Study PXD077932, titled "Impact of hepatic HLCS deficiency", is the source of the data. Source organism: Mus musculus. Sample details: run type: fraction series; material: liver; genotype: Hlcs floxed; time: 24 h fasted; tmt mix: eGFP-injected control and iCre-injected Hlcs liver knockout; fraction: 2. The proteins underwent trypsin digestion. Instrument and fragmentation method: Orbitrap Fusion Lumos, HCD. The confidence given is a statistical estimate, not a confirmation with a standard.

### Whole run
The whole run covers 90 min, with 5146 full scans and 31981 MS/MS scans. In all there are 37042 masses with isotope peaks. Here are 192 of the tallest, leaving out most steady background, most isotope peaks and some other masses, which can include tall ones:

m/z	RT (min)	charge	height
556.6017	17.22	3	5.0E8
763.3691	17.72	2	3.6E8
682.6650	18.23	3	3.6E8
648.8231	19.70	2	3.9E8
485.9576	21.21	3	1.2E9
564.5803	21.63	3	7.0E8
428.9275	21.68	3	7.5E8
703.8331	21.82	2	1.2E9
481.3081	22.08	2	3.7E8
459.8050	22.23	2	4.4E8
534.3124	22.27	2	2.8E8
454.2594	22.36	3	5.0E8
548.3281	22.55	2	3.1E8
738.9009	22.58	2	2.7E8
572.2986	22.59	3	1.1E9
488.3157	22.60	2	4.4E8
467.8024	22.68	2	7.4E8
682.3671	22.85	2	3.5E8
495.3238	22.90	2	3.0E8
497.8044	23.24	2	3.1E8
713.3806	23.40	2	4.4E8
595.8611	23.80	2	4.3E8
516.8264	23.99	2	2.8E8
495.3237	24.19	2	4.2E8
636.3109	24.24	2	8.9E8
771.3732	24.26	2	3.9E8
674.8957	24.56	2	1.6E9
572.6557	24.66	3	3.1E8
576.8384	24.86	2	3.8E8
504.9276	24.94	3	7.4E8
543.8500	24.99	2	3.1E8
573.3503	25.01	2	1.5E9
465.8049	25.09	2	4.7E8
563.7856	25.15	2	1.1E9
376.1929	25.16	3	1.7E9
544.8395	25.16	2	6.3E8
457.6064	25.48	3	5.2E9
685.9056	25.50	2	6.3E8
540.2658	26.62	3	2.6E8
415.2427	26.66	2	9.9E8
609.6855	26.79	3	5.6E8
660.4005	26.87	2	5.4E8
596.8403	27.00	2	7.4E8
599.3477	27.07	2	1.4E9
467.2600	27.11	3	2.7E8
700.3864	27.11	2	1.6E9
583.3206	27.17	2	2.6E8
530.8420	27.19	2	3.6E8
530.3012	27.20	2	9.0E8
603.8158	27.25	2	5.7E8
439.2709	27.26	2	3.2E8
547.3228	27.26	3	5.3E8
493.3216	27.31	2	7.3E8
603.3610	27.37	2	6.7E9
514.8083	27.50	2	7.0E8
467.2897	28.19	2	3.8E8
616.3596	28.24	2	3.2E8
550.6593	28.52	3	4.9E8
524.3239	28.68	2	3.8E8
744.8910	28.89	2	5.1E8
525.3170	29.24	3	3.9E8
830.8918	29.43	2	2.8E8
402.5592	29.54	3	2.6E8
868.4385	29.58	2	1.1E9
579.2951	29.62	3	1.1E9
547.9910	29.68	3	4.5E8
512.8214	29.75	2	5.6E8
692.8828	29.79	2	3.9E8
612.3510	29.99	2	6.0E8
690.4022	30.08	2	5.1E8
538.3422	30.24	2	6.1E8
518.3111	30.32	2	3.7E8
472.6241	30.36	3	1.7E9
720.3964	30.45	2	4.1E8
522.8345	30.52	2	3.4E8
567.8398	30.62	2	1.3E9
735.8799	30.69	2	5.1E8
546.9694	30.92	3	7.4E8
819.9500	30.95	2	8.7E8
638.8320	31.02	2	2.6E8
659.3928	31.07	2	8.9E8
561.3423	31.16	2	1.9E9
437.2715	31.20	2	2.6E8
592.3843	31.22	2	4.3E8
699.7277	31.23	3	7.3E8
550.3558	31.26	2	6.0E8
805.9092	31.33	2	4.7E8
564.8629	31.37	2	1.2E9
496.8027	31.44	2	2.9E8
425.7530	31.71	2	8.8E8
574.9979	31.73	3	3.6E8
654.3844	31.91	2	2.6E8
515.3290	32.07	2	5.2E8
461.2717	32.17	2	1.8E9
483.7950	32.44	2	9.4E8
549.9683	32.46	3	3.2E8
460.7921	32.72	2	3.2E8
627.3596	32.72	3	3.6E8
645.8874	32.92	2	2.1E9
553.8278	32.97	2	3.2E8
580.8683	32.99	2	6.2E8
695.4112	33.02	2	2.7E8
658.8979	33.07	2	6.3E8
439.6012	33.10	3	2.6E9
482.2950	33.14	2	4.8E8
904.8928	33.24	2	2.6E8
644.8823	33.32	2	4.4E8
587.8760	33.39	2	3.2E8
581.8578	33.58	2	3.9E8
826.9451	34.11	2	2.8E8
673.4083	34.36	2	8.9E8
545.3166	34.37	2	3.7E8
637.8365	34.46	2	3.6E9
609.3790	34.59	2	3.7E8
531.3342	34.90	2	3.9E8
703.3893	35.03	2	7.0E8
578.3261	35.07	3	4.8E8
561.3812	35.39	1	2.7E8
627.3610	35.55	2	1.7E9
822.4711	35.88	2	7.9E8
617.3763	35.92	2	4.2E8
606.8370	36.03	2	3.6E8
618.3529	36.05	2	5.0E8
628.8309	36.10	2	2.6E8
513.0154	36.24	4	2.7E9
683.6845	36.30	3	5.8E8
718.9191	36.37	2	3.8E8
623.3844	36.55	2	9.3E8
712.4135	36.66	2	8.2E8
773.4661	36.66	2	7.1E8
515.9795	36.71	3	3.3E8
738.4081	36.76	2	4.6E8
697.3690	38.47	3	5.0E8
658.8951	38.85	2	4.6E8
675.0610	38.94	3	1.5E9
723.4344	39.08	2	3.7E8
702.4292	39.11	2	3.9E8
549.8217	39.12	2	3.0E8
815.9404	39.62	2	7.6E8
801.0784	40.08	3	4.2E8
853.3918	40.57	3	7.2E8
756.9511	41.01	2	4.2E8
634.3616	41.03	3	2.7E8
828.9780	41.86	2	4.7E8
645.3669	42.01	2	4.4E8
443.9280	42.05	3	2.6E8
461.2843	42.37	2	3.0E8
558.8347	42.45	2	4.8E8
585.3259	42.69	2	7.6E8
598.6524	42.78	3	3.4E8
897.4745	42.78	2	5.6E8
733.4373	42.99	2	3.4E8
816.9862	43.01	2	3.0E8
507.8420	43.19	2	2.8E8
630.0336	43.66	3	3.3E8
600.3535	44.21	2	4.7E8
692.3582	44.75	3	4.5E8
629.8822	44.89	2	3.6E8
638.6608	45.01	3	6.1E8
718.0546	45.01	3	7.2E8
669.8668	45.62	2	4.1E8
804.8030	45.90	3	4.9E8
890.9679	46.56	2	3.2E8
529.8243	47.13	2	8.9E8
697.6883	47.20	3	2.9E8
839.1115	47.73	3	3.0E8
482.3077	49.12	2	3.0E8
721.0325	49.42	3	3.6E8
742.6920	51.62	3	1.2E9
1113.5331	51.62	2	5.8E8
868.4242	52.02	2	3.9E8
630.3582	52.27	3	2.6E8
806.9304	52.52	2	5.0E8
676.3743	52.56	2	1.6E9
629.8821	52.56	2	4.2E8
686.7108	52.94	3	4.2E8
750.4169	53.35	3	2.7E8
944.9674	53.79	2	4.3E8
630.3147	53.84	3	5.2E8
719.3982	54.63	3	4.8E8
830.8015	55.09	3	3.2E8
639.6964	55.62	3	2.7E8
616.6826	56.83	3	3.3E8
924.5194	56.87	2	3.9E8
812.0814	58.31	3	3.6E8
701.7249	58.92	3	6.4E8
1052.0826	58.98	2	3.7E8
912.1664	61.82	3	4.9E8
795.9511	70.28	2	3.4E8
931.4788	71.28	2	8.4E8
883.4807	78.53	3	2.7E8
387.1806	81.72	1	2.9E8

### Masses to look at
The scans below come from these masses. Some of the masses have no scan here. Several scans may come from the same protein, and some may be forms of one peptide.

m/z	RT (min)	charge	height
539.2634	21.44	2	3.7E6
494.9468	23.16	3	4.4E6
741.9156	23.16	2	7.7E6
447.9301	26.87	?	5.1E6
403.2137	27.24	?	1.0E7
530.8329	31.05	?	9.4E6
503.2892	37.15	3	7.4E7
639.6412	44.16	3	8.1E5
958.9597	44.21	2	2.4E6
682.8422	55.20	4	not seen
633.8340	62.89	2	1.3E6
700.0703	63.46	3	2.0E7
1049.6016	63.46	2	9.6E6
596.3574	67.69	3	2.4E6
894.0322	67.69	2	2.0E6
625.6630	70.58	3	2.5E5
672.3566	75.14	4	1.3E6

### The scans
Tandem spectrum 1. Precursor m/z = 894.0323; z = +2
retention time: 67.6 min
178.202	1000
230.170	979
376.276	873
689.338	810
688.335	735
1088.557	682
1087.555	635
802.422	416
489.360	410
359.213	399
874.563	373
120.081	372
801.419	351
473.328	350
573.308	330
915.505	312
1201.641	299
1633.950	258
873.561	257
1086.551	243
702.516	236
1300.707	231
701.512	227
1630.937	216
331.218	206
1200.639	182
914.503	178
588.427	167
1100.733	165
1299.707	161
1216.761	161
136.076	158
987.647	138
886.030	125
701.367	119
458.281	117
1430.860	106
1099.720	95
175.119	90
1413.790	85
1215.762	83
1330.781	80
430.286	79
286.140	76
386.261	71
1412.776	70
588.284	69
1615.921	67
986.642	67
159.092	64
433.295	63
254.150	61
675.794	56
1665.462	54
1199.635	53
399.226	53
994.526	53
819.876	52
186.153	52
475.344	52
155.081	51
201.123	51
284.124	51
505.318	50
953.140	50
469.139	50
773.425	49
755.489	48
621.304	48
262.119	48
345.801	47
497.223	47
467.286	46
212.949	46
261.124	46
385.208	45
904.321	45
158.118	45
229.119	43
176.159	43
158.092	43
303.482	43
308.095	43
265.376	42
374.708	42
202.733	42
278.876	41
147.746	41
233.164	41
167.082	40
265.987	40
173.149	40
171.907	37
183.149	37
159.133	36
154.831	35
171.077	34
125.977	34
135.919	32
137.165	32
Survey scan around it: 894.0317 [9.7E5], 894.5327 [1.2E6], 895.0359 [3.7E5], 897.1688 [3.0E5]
Peak annotations:
- y1, 376.276
- y2, 489.360
- y3, 588.427
- y4, 701.512
- y6, 873.561
- y7, 986.642
- y8, 1099.720
- b1, 359.213
- b2, 458.281
- b3, 573.308
- b4, 688.335
- b5, 801.419
- b6, 914.503
- b8, 1086.551
- b9, 1199.635
- a1, 331.218
- a2, 430.286
- a5, 773.425
- internal-IGD, 286.140
- internal-GDIV, 385.208
- internal-DLIG, 399.226
- cleaved tag, 230.170
Proposed sequence: (tmt)-EVDDLIGDIVLK(tmt)
Probability: 99%
Competing matches: none in contention

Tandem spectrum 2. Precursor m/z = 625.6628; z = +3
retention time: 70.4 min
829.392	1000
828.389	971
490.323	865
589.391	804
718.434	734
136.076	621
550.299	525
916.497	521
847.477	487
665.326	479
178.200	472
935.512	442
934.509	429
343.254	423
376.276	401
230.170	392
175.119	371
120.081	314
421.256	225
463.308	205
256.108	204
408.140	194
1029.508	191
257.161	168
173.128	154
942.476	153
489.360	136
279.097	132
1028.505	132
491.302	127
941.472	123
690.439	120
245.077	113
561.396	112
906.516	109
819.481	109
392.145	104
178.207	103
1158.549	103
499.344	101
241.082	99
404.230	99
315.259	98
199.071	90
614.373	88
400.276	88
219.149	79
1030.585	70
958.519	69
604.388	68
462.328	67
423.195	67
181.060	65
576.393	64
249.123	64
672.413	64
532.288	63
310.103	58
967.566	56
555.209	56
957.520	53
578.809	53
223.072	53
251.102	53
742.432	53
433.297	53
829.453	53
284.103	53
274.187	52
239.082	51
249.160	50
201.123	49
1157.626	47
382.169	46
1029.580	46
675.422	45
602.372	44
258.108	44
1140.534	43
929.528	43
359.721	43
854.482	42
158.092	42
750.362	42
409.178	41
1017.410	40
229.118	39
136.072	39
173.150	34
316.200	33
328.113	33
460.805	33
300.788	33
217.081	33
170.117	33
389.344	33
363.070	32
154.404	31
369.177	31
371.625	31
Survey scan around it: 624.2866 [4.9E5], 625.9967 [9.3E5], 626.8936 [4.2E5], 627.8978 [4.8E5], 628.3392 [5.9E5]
Peak annotations:
- y1, 175.119
- y2, 274.187
- y3, 421.256
- y4, 550.299
- y5, 665.326
- y6, 828.389
- y7, 941.472
- y8, 1028.505
- b1, 343.254
- b2, 490.323
- b3, 589.391
- b4, 718.434
- b5, 847.477
- b6, 934.509
- y1-NH3, 158.092
- y2-NH3, 257.161
- y3-NH3, 404.230
- y4-H2O, 532.288
- b6-H2O, 916.497
- b7-H2O, 1029.580
- a1, 315.259
- a2, 462.328
- a3, 561.396
- a4, 690.439
- a5, 819.481
- a6, 906.516
- internal-SI-CO, 173.128
- internal-ES-H2O, 199.071
- internal-SI, 201.123
- internal-ES, 217.081
- internal-VE, 229.118
- internal-DE, 245.077
- internal-YD-CO, 251.102
- internal-YD, 279.097
- internal-DEF, 392.145
- internal-YDE, 408.140
- internal-YDEF, 555.209
- immonium F, 120.081
- immonium Y, 136.076
- cleaved tag, 230.170
- y6+i, 829.392
- b6+i, 935.512
Proposed sequence: (tmt)-LFVEESIYDEFVR
Probability: 99%
Competing matches: none in contention

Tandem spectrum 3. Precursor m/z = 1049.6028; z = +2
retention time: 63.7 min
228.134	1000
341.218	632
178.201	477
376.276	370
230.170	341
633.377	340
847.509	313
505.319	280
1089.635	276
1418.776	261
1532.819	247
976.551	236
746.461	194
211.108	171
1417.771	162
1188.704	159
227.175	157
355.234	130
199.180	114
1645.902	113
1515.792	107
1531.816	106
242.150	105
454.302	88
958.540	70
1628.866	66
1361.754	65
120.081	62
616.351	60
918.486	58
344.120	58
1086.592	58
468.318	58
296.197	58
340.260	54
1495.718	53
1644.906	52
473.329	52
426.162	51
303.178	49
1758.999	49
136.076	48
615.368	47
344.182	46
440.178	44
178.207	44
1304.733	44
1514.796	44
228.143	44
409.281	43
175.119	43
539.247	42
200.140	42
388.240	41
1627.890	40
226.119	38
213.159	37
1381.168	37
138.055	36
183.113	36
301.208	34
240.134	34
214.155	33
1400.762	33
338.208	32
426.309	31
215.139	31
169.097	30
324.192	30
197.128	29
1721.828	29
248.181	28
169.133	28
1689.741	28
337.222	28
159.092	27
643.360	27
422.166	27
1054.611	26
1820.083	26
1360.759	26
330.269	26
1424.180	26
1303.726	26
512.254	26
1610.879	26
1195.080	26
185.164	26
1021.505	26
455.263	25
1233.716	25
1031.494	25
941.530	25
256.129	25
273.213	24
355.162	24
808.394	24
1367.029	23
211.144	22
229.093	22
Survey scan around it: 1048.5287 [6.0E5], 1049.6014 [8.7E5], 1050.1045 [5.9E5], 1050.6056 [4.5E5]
Peak annotations:
- y1, 376.276
- y2, 505.319
- y3, 633.377
- y4, 746.461
- y5, 847.509
- y6, 976.551
- y7, 1089.635
- y8, 1188.704
- y9, 1303.726
- y10, 1360.759
- y11, 1417.771
- y12, 1531.816
- y13, 1644.906
- b2, 228.134
- b3, 341.218
- b4, 454.302
- y3-H2O, 615.368
- y3-NH3, 616.351
- y6-H2O, 958.540
- y9-H2O²⁺, 643.360
- y12-NH3, 1514.796
- b2-NH3, 211.108
- b3-NH3, 324.192
- a2, 200.140
- a4, 426.309
- internal-VL-CO, 185.164
- internal-TL-H2O, 197.128
- internal-LL-CO, 199.180
- internal-VL, 213.159
- internal-QL-CO, 214.155
- internal-TL, 215.139
- internal-LL, 227.175
- internal-NGG, 229.093
- internal-QL, 242.150
- internal-LLL, 340.260
- internal-NGGD, 344.120
- internal-LET, 344.182
- internal-QLL, 355.234
- internal-QLLL, 468.318
- cleaved tag, 230.170
- y11+i, 1418.776
Proposed sequence: VQLLLNGGDVLETLQEK(tmt)
Probability: 99%
Competing matches: none in contention

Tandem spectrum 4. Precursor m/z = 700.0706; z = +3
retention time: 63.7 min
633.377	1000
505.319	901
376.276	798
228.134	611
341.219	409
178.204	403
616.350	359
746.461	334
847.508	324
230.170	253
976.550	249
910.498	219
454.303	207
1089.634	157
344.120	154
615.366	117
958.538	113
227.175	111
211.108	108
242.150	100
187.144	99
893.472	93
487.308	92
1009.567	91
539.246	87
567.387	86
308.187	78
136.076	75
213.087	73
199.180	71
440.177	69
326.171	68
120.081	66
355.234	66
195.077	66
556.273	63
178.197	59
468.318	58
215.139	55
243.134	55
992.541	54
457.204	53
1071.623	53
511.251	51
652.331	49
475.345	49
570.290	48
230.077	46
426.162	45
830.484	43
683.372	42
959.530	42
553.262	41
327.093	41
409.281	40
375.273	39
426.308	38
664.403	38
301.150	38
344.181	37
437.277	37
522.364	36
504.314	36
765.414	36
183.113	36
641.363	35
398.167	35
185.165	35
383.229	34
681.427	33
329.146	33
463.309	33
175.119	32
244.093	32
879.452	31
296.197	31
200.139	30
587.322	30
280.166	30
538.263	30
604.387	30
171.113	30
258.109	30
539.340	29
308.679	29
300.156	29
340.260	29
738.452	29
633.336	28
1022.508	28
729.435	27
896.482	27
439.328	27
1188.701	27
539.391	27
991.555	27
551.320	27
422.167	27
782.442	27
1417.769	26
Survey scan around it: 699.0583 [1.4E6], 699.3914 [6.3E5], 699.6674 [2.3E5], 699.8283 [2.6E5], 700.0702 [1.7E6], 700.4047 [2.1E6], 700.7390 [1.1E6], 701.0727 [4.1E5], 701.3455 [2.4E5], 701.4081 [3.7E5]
The same neutral mass as scan 3, at another charge and at about the same time. Recurring here: that scan's y2, y3, y4, y5, y6, y7, y8 and y11.
Peak annotations:
- y1, 376.276
- y2, 505.319
- y3, 633.377
- y4, 746.461
- y5, 847.508
- y6, 976.550
- y7, 1089.634
- y8, 1188.701
- y11, 1417.769
- b2, 228.134
- b3, 341.219
- b4, 454.303
- b5, 567.387
- b6, 681.427
- b7, 738.452
- b9, 910.498
- b10, 1009.567
- y2-H2O, 487.308
- y3-H2O, 615.366
- y3-NH3, 616.350
- y3-H2O²⁺, 308.187
- y3-NH3²⁺, 308.679
- y4-NH3, 729.435
- y5-NH3, 830.484
- y6-H2O, 958.538
- y6-NH3, 959.530
- y7-H2O, 1071.623
- b2-NH3, 211.108
- b4-NH3, 437.277
- b6-NH3, 664.403
- b9-NH3, 893.472
- b10-H2O, 991.555
- b10-NH3, 992.541
- a2, 200.139
- a4, 426.308
- a5, 539.391
- internal-TL-CO, 187.144
- internal-LL-CO, 199.180
- internal-TL, 215.139
- internal-LL, 227.175
- internal-GGD, 230.077
- internal-QL, 242.150
- internal-LE, 243.134
- internal-QE, 258.109
- internal-LET-H2O, 326.171
- internal-GGDV, 329.146
- internal-LLL, 340.260
- internal-NGGD, 344.120
- internal-LET, 344.181
- internal-QLL, 355.234
- internal-QLLL, 468.318
- cleaved tag, 230.170
Proposed sequence: VQLLLNGGDVLETLQEK(tmt)
Probability: 99%
Competing matches: none in contention

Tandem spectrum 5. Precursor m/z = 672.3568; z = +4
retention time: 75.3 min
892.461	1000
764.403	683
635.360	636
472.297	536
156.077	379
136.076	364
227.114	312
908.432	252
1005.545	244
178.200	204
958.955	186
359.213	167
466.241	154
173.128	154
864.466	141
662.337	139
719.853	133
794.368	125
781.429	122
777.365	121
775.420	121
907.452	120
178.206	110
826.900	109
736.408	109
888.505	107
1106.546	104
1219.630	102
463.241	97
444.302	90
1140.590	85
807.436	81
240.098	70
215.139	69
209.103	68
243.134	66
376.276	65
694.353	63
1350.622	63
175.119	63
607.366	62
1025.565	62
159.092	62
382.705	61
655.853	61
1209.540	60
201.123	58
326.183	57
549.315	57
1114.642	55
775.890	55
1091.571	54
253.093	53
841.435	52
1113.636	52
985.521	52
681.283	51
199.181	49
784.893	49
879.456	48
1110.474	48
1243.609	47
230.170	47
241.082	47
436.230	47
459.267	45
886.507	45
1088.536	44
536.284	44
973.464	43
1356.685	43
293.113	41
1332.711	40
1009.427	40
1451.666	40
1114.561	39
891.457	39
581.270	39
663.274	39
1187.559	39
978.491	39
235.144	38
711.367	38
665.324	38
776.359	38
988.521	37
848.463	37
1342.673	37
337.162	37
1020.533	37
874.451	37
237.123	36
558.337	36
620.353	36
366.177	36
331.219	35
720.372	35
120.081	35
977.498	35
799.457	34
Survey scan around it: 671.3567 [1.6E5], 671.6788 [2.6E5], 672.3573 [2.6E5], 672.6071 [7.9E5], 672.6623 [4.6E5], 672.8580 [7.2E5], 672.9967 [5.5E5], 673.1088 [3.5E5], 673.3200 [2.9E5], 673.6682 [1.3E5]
Peak annotations:
- y1, 156.077
- y2, 227.114
- y3, 326.183
- y4, 463.241
- y6, 662.337
- y7, 775.420
- y8, 888.505
- y9, 1025.565
- y10, 1140.590
- y12²⁺, 655.853
- y13²⁺, 720.372
- y14²⁺, 784.893
- y15²⁺, 841.435
- b1, 359.213
- b2, 472.297
- b3, 635.360
- b4, 764.403
- b5, 892.461
- b6, 1005.545
- y2-H2O, 209.103
- y13-H2O²⁺, 711.367
- y14-H2O²⁺, 775.890
- b5-H2O, 874.451
- b6-NH3, 988.521
- a1, 331.219
- a2, 444.302
- a3, 607.366
- a4, 736.408
- a5, 864.466
- internal-LE-CO, 215.139
- internal-LE, 243.134
- internal-DH, 253.093
- internal-YE, 293.113
- internal-AQH, 337.162
- internal-IDH, 366.177
- internal-AQHV, 436.230
- immonium Y, 136.076
- cleaved tag, 230.170
Proposed sequence: (tmt)-EIYEQLLEEGIDHLLAQHVAH
Probability: 99%
Competing matches: none in contention

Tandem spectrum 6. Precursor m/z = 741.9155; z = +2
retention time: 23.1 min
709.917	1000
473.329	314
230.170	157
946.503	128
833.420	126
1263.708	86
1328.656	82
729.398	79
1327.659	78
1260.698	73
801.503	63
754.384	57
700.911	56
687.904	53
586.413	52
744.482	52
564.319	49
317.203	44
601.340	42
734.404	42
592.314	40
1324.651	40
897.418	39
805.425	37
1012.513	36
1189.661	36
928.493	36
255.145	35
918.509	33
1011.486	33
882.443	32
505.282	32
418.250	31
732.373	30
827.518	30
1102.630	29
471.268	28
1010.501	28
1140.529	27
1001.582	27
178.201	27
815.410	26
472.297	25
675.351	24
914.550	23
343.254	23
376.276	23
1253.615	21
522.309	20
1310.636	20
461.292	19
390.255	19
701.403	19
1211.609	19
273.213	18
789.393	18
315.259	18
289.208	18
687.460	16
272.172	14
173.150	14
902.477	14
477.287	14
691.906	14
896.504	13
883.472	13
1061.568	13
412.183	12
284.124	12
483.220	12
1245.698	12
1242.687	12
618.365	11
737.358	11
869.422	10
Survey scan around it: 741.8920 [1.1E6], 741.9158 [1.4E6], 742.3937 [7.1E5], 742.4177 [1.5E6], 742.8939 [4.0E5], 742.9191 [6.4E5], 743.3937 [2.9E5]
Peak annotations:
- y1, 376.276
- y2, 473.329
- y3, 586.413
- y4, 687.460
- y5, 744.482
- b1, 317.203
- b2, 418.250
- b3, 505.282
- b4, 592.314
- b7, 897.418
- b8, 1010.501
- y6-CH4SO, 827.518
- y7-CH4SO, 914.550
- y8-CH4SO, 1001.582
- y9-CH4SO, 1102.630
- b5-CH4SO, 675.351
- b6-CH4SO, 732.373
- b7-CH4SO, 833.420
- b8-CH4SO, 946.503
- a1, 289.208
- a2, 390.255
- a3, 477.287
- a4, 564.319
- a7, 869.422
- prec-CH4SO²⁺, 709.917
- cleaved tag, 230.170
Proposed sequence: (tmt)-STSSM(ox)GTLPK(tmt)
Probability: 99%
Competing matches: none in contention

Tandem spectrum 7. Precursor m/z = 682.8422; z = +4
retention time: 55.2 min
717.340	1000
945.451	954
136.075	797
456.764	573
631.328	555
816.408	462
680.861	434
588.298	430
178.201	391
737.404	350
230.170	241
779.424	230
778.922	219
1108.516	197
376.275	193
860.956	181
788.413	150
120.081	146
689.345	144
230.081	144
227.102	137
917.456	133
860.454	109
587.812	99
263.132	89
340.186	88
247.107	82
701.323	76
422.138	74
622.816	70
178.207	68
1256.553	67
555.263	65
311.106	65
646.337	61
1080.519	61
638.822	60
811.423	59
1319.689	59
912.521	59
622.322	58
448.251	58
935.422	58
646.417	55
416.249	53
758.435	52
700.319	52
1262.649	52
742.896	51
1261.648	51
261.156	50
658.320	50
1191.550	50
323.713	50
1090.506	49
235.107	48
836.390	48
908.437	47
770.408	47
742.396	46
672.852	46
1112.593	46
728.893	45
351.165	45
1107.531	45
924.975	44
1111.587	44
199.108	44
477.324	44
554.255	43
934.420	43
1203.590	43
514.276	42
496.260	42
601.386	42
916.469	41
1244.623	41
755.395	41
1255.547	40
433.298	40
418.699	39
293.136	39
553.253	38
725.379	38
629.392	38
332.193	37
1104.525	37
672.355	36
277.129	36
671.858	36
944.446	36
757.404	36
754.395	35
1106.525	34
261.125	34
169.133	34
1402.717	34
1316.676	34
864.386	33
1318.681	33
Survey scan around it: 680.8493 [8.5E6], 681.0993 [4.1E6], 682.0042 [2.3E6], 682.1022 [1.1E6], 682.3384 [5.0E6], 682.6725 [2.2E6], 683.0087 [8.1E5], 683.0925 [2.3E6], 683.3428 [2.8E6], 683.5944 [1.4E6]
Peak annotations:
- y1, 376.275
- y3, 646.417
- y3²⁺, 323.713
- y5, 912.521
- y5²⁺, 456.764
- y6²⁺, 514.276
- y7²⁺, 587.812
- y8, 1261.648
- y8²⁺, 631.328
- y9²⁺, 680.861
- y10²⁺, 737.404
- b1, 416.249
- b3, 588.298
- b4, 717.340
- b5, 816.408
- b6, 945.451
- b7, 1108.516
- b8, 1255.547
- y3-NH3, 629.392
- y4-NH3, 758.435
- y5-NH3²⁺, 448.251
- y8-NH3, 1244.623
- y8-H2O²⁺, 622.322
- y8-NH3²⁺, 622.816
- y9-H2O²⁺, 671.858
- y9-NH3²⁺, 672.355
- y10-NH3²⁺, 728.893
- b7-H2O, 1090.506
- b8-CH4SO, 1191.550
- a4, 689.345
- a5, 788.413
- a6, 917.456
- a7, 1080.519
- internal-SF, 235.107
- internal-M(ox)L, 261.125
- internal-YM(ox), 311.106
- immonium F, 120.081
- immonium Y, 136.075
- cleaved tag, 230.170
- y9-NH3²⁺+i, 672.852
- y8+i, 1262.649
Proposed sequence: (tmt)-WGDEVEYM(ox)LVSFDHENRK(tmt)
Probability: 99%
Competing matches: none in contention

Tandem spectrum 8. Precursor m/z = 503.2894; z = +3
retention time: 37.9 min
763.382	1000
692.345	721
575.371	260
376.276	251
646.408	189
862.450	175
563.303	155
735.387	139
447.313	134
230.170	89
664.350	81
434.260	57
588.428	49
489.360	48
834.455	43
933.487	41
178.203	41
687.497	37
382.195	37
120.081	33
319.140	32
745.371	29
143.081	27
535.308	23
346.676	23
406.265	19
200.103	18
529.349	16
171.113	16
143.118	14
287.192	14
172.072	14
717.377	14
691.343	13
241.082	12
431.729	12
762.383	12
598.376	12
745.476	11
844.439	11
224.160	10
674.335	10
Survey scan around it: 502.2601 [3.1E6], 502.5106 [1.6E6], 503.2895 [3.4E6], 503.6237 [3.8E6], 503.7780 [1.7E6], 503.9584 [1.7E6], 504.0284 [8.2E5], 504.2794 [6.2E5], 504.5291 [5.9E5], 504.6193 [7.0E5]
Peak annotations:
- y1, 376.276
- y2, 447.313
- y2²⁺, 224.160
- y4, 575.371
- y5, 646.408
- y6, 745.476
- b1, 287.192
- b2, 434.260
- b3, 563.303
- b4, 692.345
- b5, 763.382
- b6, 862.450
- b7, 933.487
- b4-H2O, 674.335
- b5-H2O, 745.371
- b6-H2O, 844.439
- a2, 406.265
- a3, 535.308
- a4, 664.350
- a5, 735.387
- a6, 834.455
- internal-AA, 143.081
- internal-AV-CO, 143.118
- internal-AV, 171.113
- internal-AAG, 200.103
- immonium F, 120.081
- cleaved tag, 230.170
Proposed sequence: (tmt)-GFEEAVAAGAK(tmt)
Probability: 99%
Competing matches: none in contention

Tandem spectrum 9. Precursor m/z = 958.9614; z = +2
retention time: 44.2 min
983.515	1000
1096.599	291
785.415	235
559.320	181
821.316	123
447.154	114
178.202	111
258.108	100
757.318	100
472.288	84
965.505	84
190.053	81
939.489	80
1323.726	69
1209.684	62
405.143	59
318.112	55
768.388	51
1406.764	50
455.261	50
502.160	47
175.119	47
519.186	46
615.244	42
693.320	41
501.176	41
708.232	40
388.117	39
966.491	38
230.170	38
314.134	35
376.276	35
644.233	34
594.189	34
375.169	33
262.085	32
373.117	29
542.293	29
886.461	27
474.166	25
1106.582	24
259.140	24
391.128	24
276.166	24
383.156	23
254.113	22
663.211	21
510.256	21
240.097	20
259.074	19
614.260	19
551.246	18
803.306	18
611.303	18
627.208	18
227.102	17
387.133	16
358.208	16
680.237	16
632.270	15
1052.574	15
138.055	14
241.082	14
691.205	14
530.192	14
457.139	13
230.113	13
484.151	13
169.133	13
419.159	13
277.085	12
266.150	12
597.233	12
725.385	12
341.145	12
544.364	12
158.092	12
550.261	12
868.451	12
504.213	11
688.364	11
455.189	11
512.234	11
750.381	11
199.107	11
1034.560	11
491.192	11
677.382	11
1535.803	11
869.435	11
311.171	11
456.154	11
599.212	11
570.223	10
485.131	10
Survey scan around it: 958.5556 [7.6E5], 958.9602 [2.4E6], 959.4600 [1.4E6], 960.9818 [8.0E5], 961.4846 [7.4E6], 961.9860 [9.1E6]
Peak annotations:
- y1, 175.119
- y2, 276.166
- y4, 472.288
- y5, 559.320
- y6, 688.364
- y7, 785.415
- y8, 886.461
- y9, 983.515
- y10, 1096.599
- y11, 1209.684
- y12, 1323.726
- b1, 190.053
- b2, 318.112
- b3, 447.154
- b4, 594.189
- b5, 708.232
- b6, 821.316
- y1-NH3, 158.092
- y2-NH3, 259.140
- y3-NH3, 358.208
- y4-NH3, 455.261
- y5-NH3, 542.293
- y7-NH3, 768.388
- y8-H2O, 868.451
- y8-NH3, 869.435
- y9-H2O, 965.505
- y9-NH3, 966.491
- y13-CH4SO, 1406.764
- y14-CH4SO, 1535.803
- b2-CH4SO, 254.113
- b3-CH4SO, 383.156
- b4-CH4SO, 530.192
- b5-CH4SO, 644.233
- b5-NH3, 691.205
- b6-CH4SO, 757.318
- b6-H2O, 803.306
- a3, 419.159
- a5, 680.237
- internal-PT, 199.107
- internal-PE, 227.102
- internal-QE-CO, 230.113
- internal-QE-H2O, 240.097
- internal-QE, 258.108
- internal-EM(ox)-H2O, 259.074
- internal-M(ox)N, 262.085
- internal-EM(ox), 277.085
- internal-PES, 314.134
- internal-EM(ox)N-H2O, 373.117
- internal-M(ox)NL, 375.169
- internal-QEM(ox)-H2O, 387.133
- internal-EM(ox)N, 391.128
- internal-QEM(ox), 405.143
- internal-EM(ox)NL, 504.213
- internal-PESPV, 510.256
- internal-PTPES, 512.234
- internal-QEM(ox)N, 519.186
- internal-PESPVT, 611.303
Proposed sequence: (ac)-M(ox)QEM(ox)NLLPTPESPVTR
Probability: 99%
Competing matches: none in contention

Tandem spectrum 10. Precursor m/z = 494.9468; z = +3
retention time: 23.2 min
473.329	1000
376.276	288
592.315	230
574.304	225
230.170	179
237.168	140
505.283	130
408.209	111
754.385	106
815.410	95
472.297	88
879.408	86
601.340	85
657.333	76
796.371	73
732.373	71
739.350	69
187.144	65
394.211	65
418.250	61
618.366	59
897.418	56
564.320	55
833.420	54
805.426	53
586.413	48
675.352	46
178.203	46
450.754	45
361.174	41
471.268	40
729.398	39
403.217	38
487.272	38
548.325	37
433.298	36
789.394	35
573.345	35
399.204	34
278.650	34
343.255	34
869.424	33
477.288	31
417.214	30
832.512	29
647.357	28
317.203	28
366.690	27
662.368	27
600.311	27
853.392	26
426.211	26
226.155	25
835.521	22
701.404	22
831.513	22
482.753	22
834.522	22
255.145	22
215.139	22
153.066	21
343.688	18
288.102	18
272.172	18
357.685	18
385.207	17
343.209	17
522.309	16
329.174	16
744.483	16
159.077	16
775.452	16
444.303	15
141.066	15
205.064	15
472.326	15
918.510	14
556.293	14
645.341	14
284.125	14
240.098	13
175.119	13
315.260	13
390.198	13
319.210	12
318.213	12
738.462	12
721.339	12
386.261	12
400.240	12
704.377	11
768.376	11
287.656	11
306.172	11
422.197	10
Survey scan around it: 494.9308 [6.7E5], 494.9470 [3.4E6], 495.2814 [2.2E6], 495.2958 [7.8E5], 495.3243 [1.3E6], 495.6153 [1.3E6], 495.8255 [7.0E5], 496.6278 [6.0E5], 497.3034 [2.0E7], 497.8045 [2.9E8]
Same neutral mass as scan 6, in a different charge state and at about the same time. The peaks in common include scan 6's b2, b3, b4, b7, y1, y2, y3 and y5.
Peak annotations:
- y1, 376.276
- y2, 473.329
- y2²⁺, 237.168
- y3, 586.413
- y5, 744.483
- b1, 317.203
- b2, 418.250
- b3, 505.283
- b4, 592.315
- b5, 739.350
- b6, 796.371
- b7, 897.418
- b2-H2O, 400.240
- b3-H2O, 487.272
- b4-H2O, 574.304
- b5-CH4SO, 675.352
- b5-H2O, 721.339
- b6-CH4SO, 732.373
- b7-CH4SO, 833.420
- b7-H2O, 879.408
- a3, 477.288
- a4, 564.320
- a6, 768.376
- a7, 869.424
- internal-GT-H2O, 141.066
- internal-GT, 159.077
- internal-TL-CO, 187.144
- internal-M(ox)G, 205.064
- internal-TL, 215.139
- cleaved tag, 230.170
Proposed sequence: (tmt)-STSSM(ox)GTLPK(tmt)
Probability: 99%
Competing matches: none in contention

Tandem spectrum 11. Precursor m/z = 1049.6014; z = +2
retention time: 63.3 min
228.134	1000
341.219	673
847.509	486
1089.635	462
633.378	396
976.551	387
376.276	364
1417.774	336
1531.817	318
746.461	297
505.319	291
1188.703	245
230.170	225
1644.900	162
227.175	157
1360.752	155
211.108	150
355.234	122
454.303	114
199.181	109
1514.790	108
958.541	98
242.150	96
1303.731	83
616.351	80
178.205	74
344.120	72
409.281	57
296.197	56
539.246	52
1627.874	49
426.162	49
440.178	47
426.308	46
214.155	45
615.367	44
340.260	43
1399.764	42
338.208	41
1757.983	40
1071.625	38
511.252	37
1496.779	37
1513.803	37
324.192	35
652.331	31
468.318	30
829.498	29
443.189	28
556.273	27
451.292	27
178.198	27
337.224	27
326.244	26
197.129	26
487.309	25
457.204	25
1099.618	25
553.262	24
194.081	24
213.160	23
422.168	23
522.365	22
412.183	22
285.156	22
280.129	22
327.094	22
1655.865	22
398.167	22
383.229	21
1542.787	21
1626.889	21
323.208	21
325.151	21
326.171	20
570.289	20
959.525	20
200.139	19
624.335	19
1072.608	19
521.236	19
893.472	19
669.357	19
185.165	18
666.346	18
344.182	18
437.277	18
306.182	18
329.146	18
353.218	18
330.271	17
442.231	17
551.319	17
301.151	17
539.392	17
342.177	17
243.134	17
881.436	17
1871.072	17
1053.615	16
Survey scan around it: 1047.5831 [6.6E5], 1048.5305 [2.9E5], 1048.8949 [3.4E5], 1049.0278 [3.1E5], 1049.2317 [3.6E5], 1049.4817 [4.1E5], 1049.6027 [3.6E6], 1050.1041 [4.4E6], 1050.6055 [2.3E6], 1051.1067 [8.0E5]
The same neutral mass as scan 4, at another charge and at about the same time. Shared peaks include scan 4's y2, y3, y4, y5, y6, y7, y8 and y11.
Peak annotations:
- y1, 376.276
- y2, 505.319
- y3, 633.378
- y4, 746.461
- y5, 847.509
- y6, 976.551
- y7, 1089.635
- y8, 1188.703
- y9, 1303.731
- y10, 1360.752
- y11, 1417.774
- y12, 1531.817
- y13, 1644.900
- y14, 1757.983
- y15, 1871.072
- b2, 228.134
- b3, 341.219
- b4, 454.303
- y2-H2O, 487.309
- y3-H2O, 615.367
- y3-NH3, 616.351
- y5-H2O, 829.498
- y6-H2O, 958.541
- y6-NH3, 959.525
- y7-H2O, 1071.625
- y7-NH3, 1072.608
- y11-H2O, 1399.764
- y12-H2O, 1513.803
- y12-NH3, 1514.790
- y13-H2O, 1626.889
- y13-NH3, 1627.874
- b2-NH3, 211.108
- b3-H2O, 323.208
- b3-NH3, 324.192
- b4-NH3, 437.277
- b9-NH3, 893.472
- a2, 200.139
- a4, 426.308
- internal-VL-CO, 185.165
- internal-LL-CO, 199.181
- internal-VL, 213.160
- internal-QL-CO, 214.155
- internal-LL, 227.175
- internal-QL, 242.150
- internal-LE, 243.134
- internal-LNG, 285.156
- internal-LET-H2O, 326.171
- internal-GGDV, 329.146
- internal-LLL, 340.260
- internal-LNGG, 342.177
- internal-NGGD, 344.120
- internal-LET, 344.182
- internal-QLL, 355.234
- internal-QLLL, 468.318
- cleaved tag, 230.170
Proposed sequence: VQLLLNGGDVLETLQEK(tmt)
Probability: 99%
Competing matches: none in contention

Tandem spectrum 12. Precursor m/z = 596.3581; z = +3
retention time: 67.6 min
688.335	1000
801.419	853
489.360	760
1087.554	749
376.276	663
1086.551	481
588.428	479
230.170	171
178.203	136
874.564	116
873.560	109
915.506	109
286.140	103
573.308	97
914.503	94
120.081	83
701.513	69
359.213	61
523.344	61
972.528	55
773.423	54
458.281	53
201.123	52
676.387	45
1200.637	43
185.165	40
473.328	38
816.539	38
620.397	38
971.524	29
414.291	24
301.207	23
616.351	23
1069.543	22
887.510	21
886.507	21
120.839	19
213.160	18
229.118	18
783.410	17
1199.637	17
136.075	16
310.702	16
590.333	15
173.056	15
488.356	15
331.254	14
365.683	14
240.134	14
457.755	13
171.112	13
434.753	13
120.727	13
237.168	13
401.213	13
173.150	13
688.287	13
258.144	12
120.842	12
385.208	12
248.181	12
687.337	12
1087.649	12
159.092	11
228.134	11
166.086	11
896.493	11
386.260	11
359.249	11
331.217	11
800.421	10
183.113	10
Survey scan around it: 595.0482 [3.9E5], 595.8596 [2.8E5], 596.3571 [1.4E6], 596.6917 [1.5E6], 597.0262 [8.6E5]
Same neutral mass as scan 1, in a different charge state and at about the same time. Shared peaks include scan 1's b6, b8, b9, y1, y2, y3, y4 and y6.
Peak annotations:
- y1, 376.276
- y2, 489.360
- y3, 588.428
- y4, 701.513
- y5, 816.539
- y6, 873.560
- b1, 359.213
- b2, 458.281
- b3, 573.308
- b4, 688.335
- b5, 801.419
- b6, 914.503
- b7, 971.524
- b8, 1086.551
- b9, 1199.637
- y1-NH3, 359.249
- b5-H2O, 783.410
- b6-H2O, 896.493
- a1, 331.217
- a5, 773.423
- a6, 886.507
- internal-IG, 171.112
- internal-GD, 173.056
- internal-IV-CO, 185.165
- internal-DL-CO, 201.123
- internal-IV, 213.160
- internal-DL, 229.118
- internal-IGD, 286.140
- internal-GDIV, 385.208
- cleaved tag, 230.170
- y6+i, 874.564
- a6+i, 887.510
- b6+i, 915.506
Proposed sequence: (tmt)-EVDDLIGDIVLK(tmt)
Probability: 99%
Competing matches: none in contention

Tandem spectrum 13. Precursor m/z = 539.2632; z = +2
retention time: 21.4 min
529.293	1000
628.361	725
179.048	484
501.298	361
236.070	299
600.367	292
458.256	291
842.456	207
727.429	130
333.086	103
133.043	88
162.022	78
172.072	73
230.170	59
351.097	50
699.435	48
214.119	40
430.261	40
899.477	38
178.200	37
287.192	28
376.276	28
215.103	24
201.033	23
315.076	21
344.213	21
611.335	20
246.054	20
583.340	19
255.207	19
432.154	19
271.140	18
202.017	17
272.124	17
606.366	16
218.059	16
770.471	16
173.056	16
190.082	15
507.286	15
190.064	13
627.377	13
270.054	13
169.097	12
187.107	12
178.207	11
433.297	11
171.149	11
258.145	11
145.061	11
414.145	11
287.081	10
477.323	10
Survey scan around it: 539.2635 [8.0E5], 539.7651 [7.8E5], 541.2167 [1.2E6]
Peak annotations:
- y1, 179.048
- y2, 236.070
- y3, 351.097
- b1, 287.192
- b2, 344.213
- b3, 458.256
- b4, 529.293
- b5, 628.361
- b6, 727.429
- b7, 842.456
- b8, 899.477
- y2-H2O, 218.059
- y3-H2O, 333.086
- y4-H2O, 432.154
- b5-NH3, 611.335
- a3, 430.261
- a4, 501.298
- a5, 600.367
- a6, 699.435
- internal-DG-CO, 145.061
- internal-GN, 172.072
- internal-DG, 173.056
- internal-VD-CO, 187.107
- internal-VD, 215.103
- internal-VDG, 272.124
- immonium C(cam), 133.043
- cleaved tag, 230.170
Proposed sequence: (tmt)-GGNAVVDGC(cam)
Probability: 99%
Competing matches: none in contention

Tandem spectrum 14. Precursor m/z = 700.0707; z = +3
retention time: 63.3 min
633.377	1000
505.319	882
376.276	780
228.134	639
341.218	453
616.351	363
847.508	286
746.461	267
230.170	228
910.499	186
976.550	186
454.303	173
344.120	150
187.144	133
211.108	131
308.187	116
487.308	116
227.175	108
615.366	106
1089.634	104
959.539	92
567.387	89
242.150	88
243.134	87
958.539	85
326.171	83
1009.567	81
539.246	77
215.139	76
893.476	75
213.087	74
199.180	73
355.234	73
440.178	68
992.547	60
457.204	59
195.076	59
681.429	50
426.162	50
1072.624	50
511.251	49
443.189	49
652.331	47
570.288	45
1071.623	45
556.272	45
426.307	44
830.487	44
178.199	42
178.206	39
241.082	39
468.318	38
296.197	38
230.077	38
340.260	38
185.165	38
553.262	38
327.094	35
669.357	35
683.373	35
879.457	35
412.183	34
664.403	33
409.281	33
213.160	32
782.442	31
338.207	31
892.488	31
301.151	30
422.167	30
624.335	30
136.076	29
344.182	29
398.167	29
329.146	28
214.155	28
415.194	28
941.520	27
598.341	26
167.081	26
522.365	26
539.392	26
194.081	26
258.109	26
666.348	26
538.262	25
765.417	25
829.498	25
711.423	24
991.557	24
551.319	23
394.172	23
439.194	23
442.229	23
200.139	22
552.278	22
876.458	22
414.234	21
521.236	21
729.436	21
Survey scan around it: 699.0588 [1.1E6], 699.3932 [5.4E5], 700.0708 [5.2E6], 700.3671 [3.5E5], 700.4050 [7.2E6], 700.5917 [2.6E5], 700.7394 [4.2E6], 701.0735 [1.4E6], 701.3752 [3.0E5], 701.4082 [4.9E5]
The same precursor as scan 4 and at about the same time. Recurring here: scan 4's b10, y1, y2, y3, y4, y5, y6 and y7.
Peak annotations:
- y1, 376.276
- y2, 505.319
- y3, 633.377
- y4, 746.461
- y5, 847.508
- y6, 976.550
- y7, 1089.634
- b2, 228.134
- b3, 341.218
- b4, 454.303
- b5, 567.387
- b6, 681.429
- b9, 910.499
- b10, 1009.567
- y2-H2O, 487.308
- y3-H2O, 615.366
- y3-NH3, 616.351
- y3-H2O²⁺, 308.187
- y4-NH3, 729.436
- y5-H2O, 829.498
- y5-NH3, 830.487
- y6-H2O, 958.539
- y7-H2O, 1071.623
- b2-NH3, 211.108
- b6-NH3, 664.403
- b9-H2O, 892.488
- b9-NH3, 893.476
- b10-H2O, 991.557
- b10-NH3, 992.547
- a2, 200.139
- a4, 426.307
- a5, 539.392
- internal-VL-CO, 185.165
- internal-TL-CO, 187.144
- internal-LL-CO, 199.180
- internal-VL, 213.160
- internal-QL-CO, 214.155
- internal-TL, 215.139
- internal-LL, 227.175
- internal-GGD, 230.077
- internal-QL, 242.150
- internal-LE, 243.134
- internal-QE, 258.109
- internal-LET-H2O, 326.171
- internal-GGDV, 329.146
- internal-LLL, 340.260
- internal-NGGD, 344.120
- internal-LET, 344.182
- internal-QLL, 355.234
- internal-QLLL, 468.318
- cleaved tag, 230.170
- y6-H2O+i, 959.539
- y7-H2O+i, 1072.624
Proposed sequence: VQLLLNGGDVLETLQEK(tmt)
Probability: 99%
Competing matches: none in contention

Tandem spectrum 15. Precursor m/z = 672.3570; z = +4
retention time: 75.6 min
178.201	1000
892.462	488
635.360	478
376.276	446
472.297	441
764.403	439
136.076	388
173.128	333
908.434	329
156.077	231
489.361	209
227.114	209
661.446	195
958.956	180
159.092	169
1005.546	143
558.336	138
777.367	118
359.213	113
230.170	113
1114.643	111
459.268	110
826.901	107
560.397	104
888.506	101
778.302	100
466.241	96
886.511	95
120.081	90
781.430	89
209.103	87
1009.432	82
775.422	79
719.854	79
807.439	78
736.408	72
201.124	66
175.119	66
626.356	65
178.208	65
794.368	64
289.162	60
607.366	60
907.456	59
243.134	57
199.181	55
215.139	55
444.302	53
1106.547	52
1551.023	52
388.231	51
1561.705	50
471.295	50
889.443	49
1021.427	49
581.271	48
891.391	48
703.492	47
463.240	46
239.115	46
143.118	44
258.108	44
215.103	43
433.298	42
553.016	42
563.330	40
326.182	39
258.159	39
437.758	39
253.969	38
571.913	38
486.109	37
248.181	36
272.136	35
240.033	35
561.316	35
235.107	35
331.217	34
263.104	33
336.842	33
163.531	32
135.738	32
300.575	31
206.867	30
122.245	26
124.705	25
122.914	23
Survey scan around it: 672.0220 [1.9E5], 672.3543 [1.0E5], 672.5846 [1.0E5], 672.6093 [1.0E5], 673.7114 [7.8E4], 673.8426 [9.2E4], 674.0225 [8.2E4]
Same precursor as scan 5 and at about the same time. Recurring here: that scan's b5, b6, y1, y2, y3, y4, y7 and y8.
Peak annotations:
- y1, 156.077
- y2, 227.114
- y3, 326.182
- y4, 463.240
- y7, 775.422
- y8, 888.506
- b1, 359.213
- b2, 472.297
- b3, 635.360
- b4, 764.403
- b5, 892.462
- b6, 1005.546
- y2-H2O, 209.103
- a1, 331.217
- a2, 444.302
- a3, 607.366
- a4, 736.408
- immonium Y, 136.076
- cleaved tag, 230.170
Proposed sequence: (tmt)-EIYEQLLEEGIDHLLAQHVAH
Probability: 99%
Competing matches: none in contention

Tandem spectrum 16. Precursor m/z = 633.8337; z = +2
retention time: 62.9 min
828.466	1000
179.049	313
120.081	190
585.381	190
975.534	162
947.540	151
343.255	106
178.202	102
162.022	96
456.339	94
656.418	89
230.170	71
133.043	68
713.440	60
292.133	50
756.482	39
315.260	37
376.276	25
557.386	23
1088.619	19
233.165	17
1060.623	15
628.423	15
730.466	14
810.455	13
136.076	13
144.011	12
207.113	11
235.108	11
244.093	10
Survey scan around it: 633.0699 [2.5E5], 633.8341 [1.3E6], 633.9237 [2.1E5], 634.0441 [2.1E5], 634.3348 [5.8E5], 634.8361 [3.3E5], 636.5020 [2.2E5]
Peak annotations:
- y1, 179.049
- y2, 292.133
- b1, 343.255
- b2, 456.339
- b3, 585.381
- b4, 656.418
- b5, 713.440
- b6, 828.466
- b7, 975.534
- b8, 1088.619
- b6-H2O, 810.455
- a1, 315.260
- a3, 557.386
- a4, 628.423
- a7, 947.540
- a8, 1060.623
- internal-AGD, 244.093
- immonium F, 120.081
- immonium C(cam), 133.043
- cleaved tag, 230.170
Proposed sequence: (tmt)-LLEAGDFIC(cam)
Probability: 99%
Competing matches: none in contention

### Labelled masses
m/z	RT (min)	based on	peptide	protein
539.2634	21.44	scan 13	(tmt)-GGNAVVDGC(cam)	Gclc
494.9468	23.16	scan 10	(tmt)-STSSM(ox)GTLPK(tmt)	Hmgcl
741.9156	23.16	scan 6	(tmt)-STSSM(ox)GTLPK(tmt)	Hmgcl
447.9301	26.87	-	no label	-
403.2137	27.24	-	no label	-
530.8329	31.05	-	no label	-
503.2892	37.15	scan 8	(tmt)-GFEEAVAAGAK(tmt)	Hmgcl
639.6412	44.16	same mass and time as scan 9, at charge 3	(ac)-M(ox)QEM(ox)NLLPTPESPVTR	Psmc3
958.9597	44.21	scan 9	(ac)-M(ox)QEM(ox)NLLPTPESPVTR	Psmc3
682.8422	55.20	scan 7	(tmt)-WGDEVEYM(ox)LVSFDHENRK(tmt)	Gclc
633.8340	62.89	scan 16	(tmt)-LLEAGDFIC(cam)	Hmgcl
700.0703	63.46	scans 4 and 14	VQLLLNGGDVLETLQEK(tmt)	Gclc
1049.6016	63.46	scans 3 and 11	VQLLLNGGDVLETLQEK(tmt)	Gclc
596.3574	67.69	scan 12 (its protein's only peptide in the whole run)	(tmt)-EVDDLIGDIVLK(tmt)	Enpp4 (rests on one peptide)
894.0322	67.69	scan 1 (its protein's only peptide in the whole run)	(tmt)-EVDDLIGDIVLK(tmt)	Enpp4 (rests on one peptide)
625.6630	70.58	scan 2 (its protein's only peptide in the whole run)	(tmt)-LFVEESIYDEFVR	Aldh1a7 (rests on one peptide)
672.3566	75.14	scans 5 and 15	(tmt)-EIYEQLLEEGIDHLLAQHVAH	Gclc

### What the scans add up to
- Scans 3, 4, 5, 7, 11, 13, 14 and 15: 4 peptides of Glutamate--cysteine ligase catalytic subunit (Gclc, P97494). These scans cover residues 47-81, 353-373 and 493-501 of its 637 residues.
- Scans 6, 8, 10 and 16: 3 peptides of Hydroxymethylglutaryl-CoA lyase, mitochondrial (Hmgcl, P38060). These scans cover residues 22-31, 112-122 and 299-307 of its 325 residues.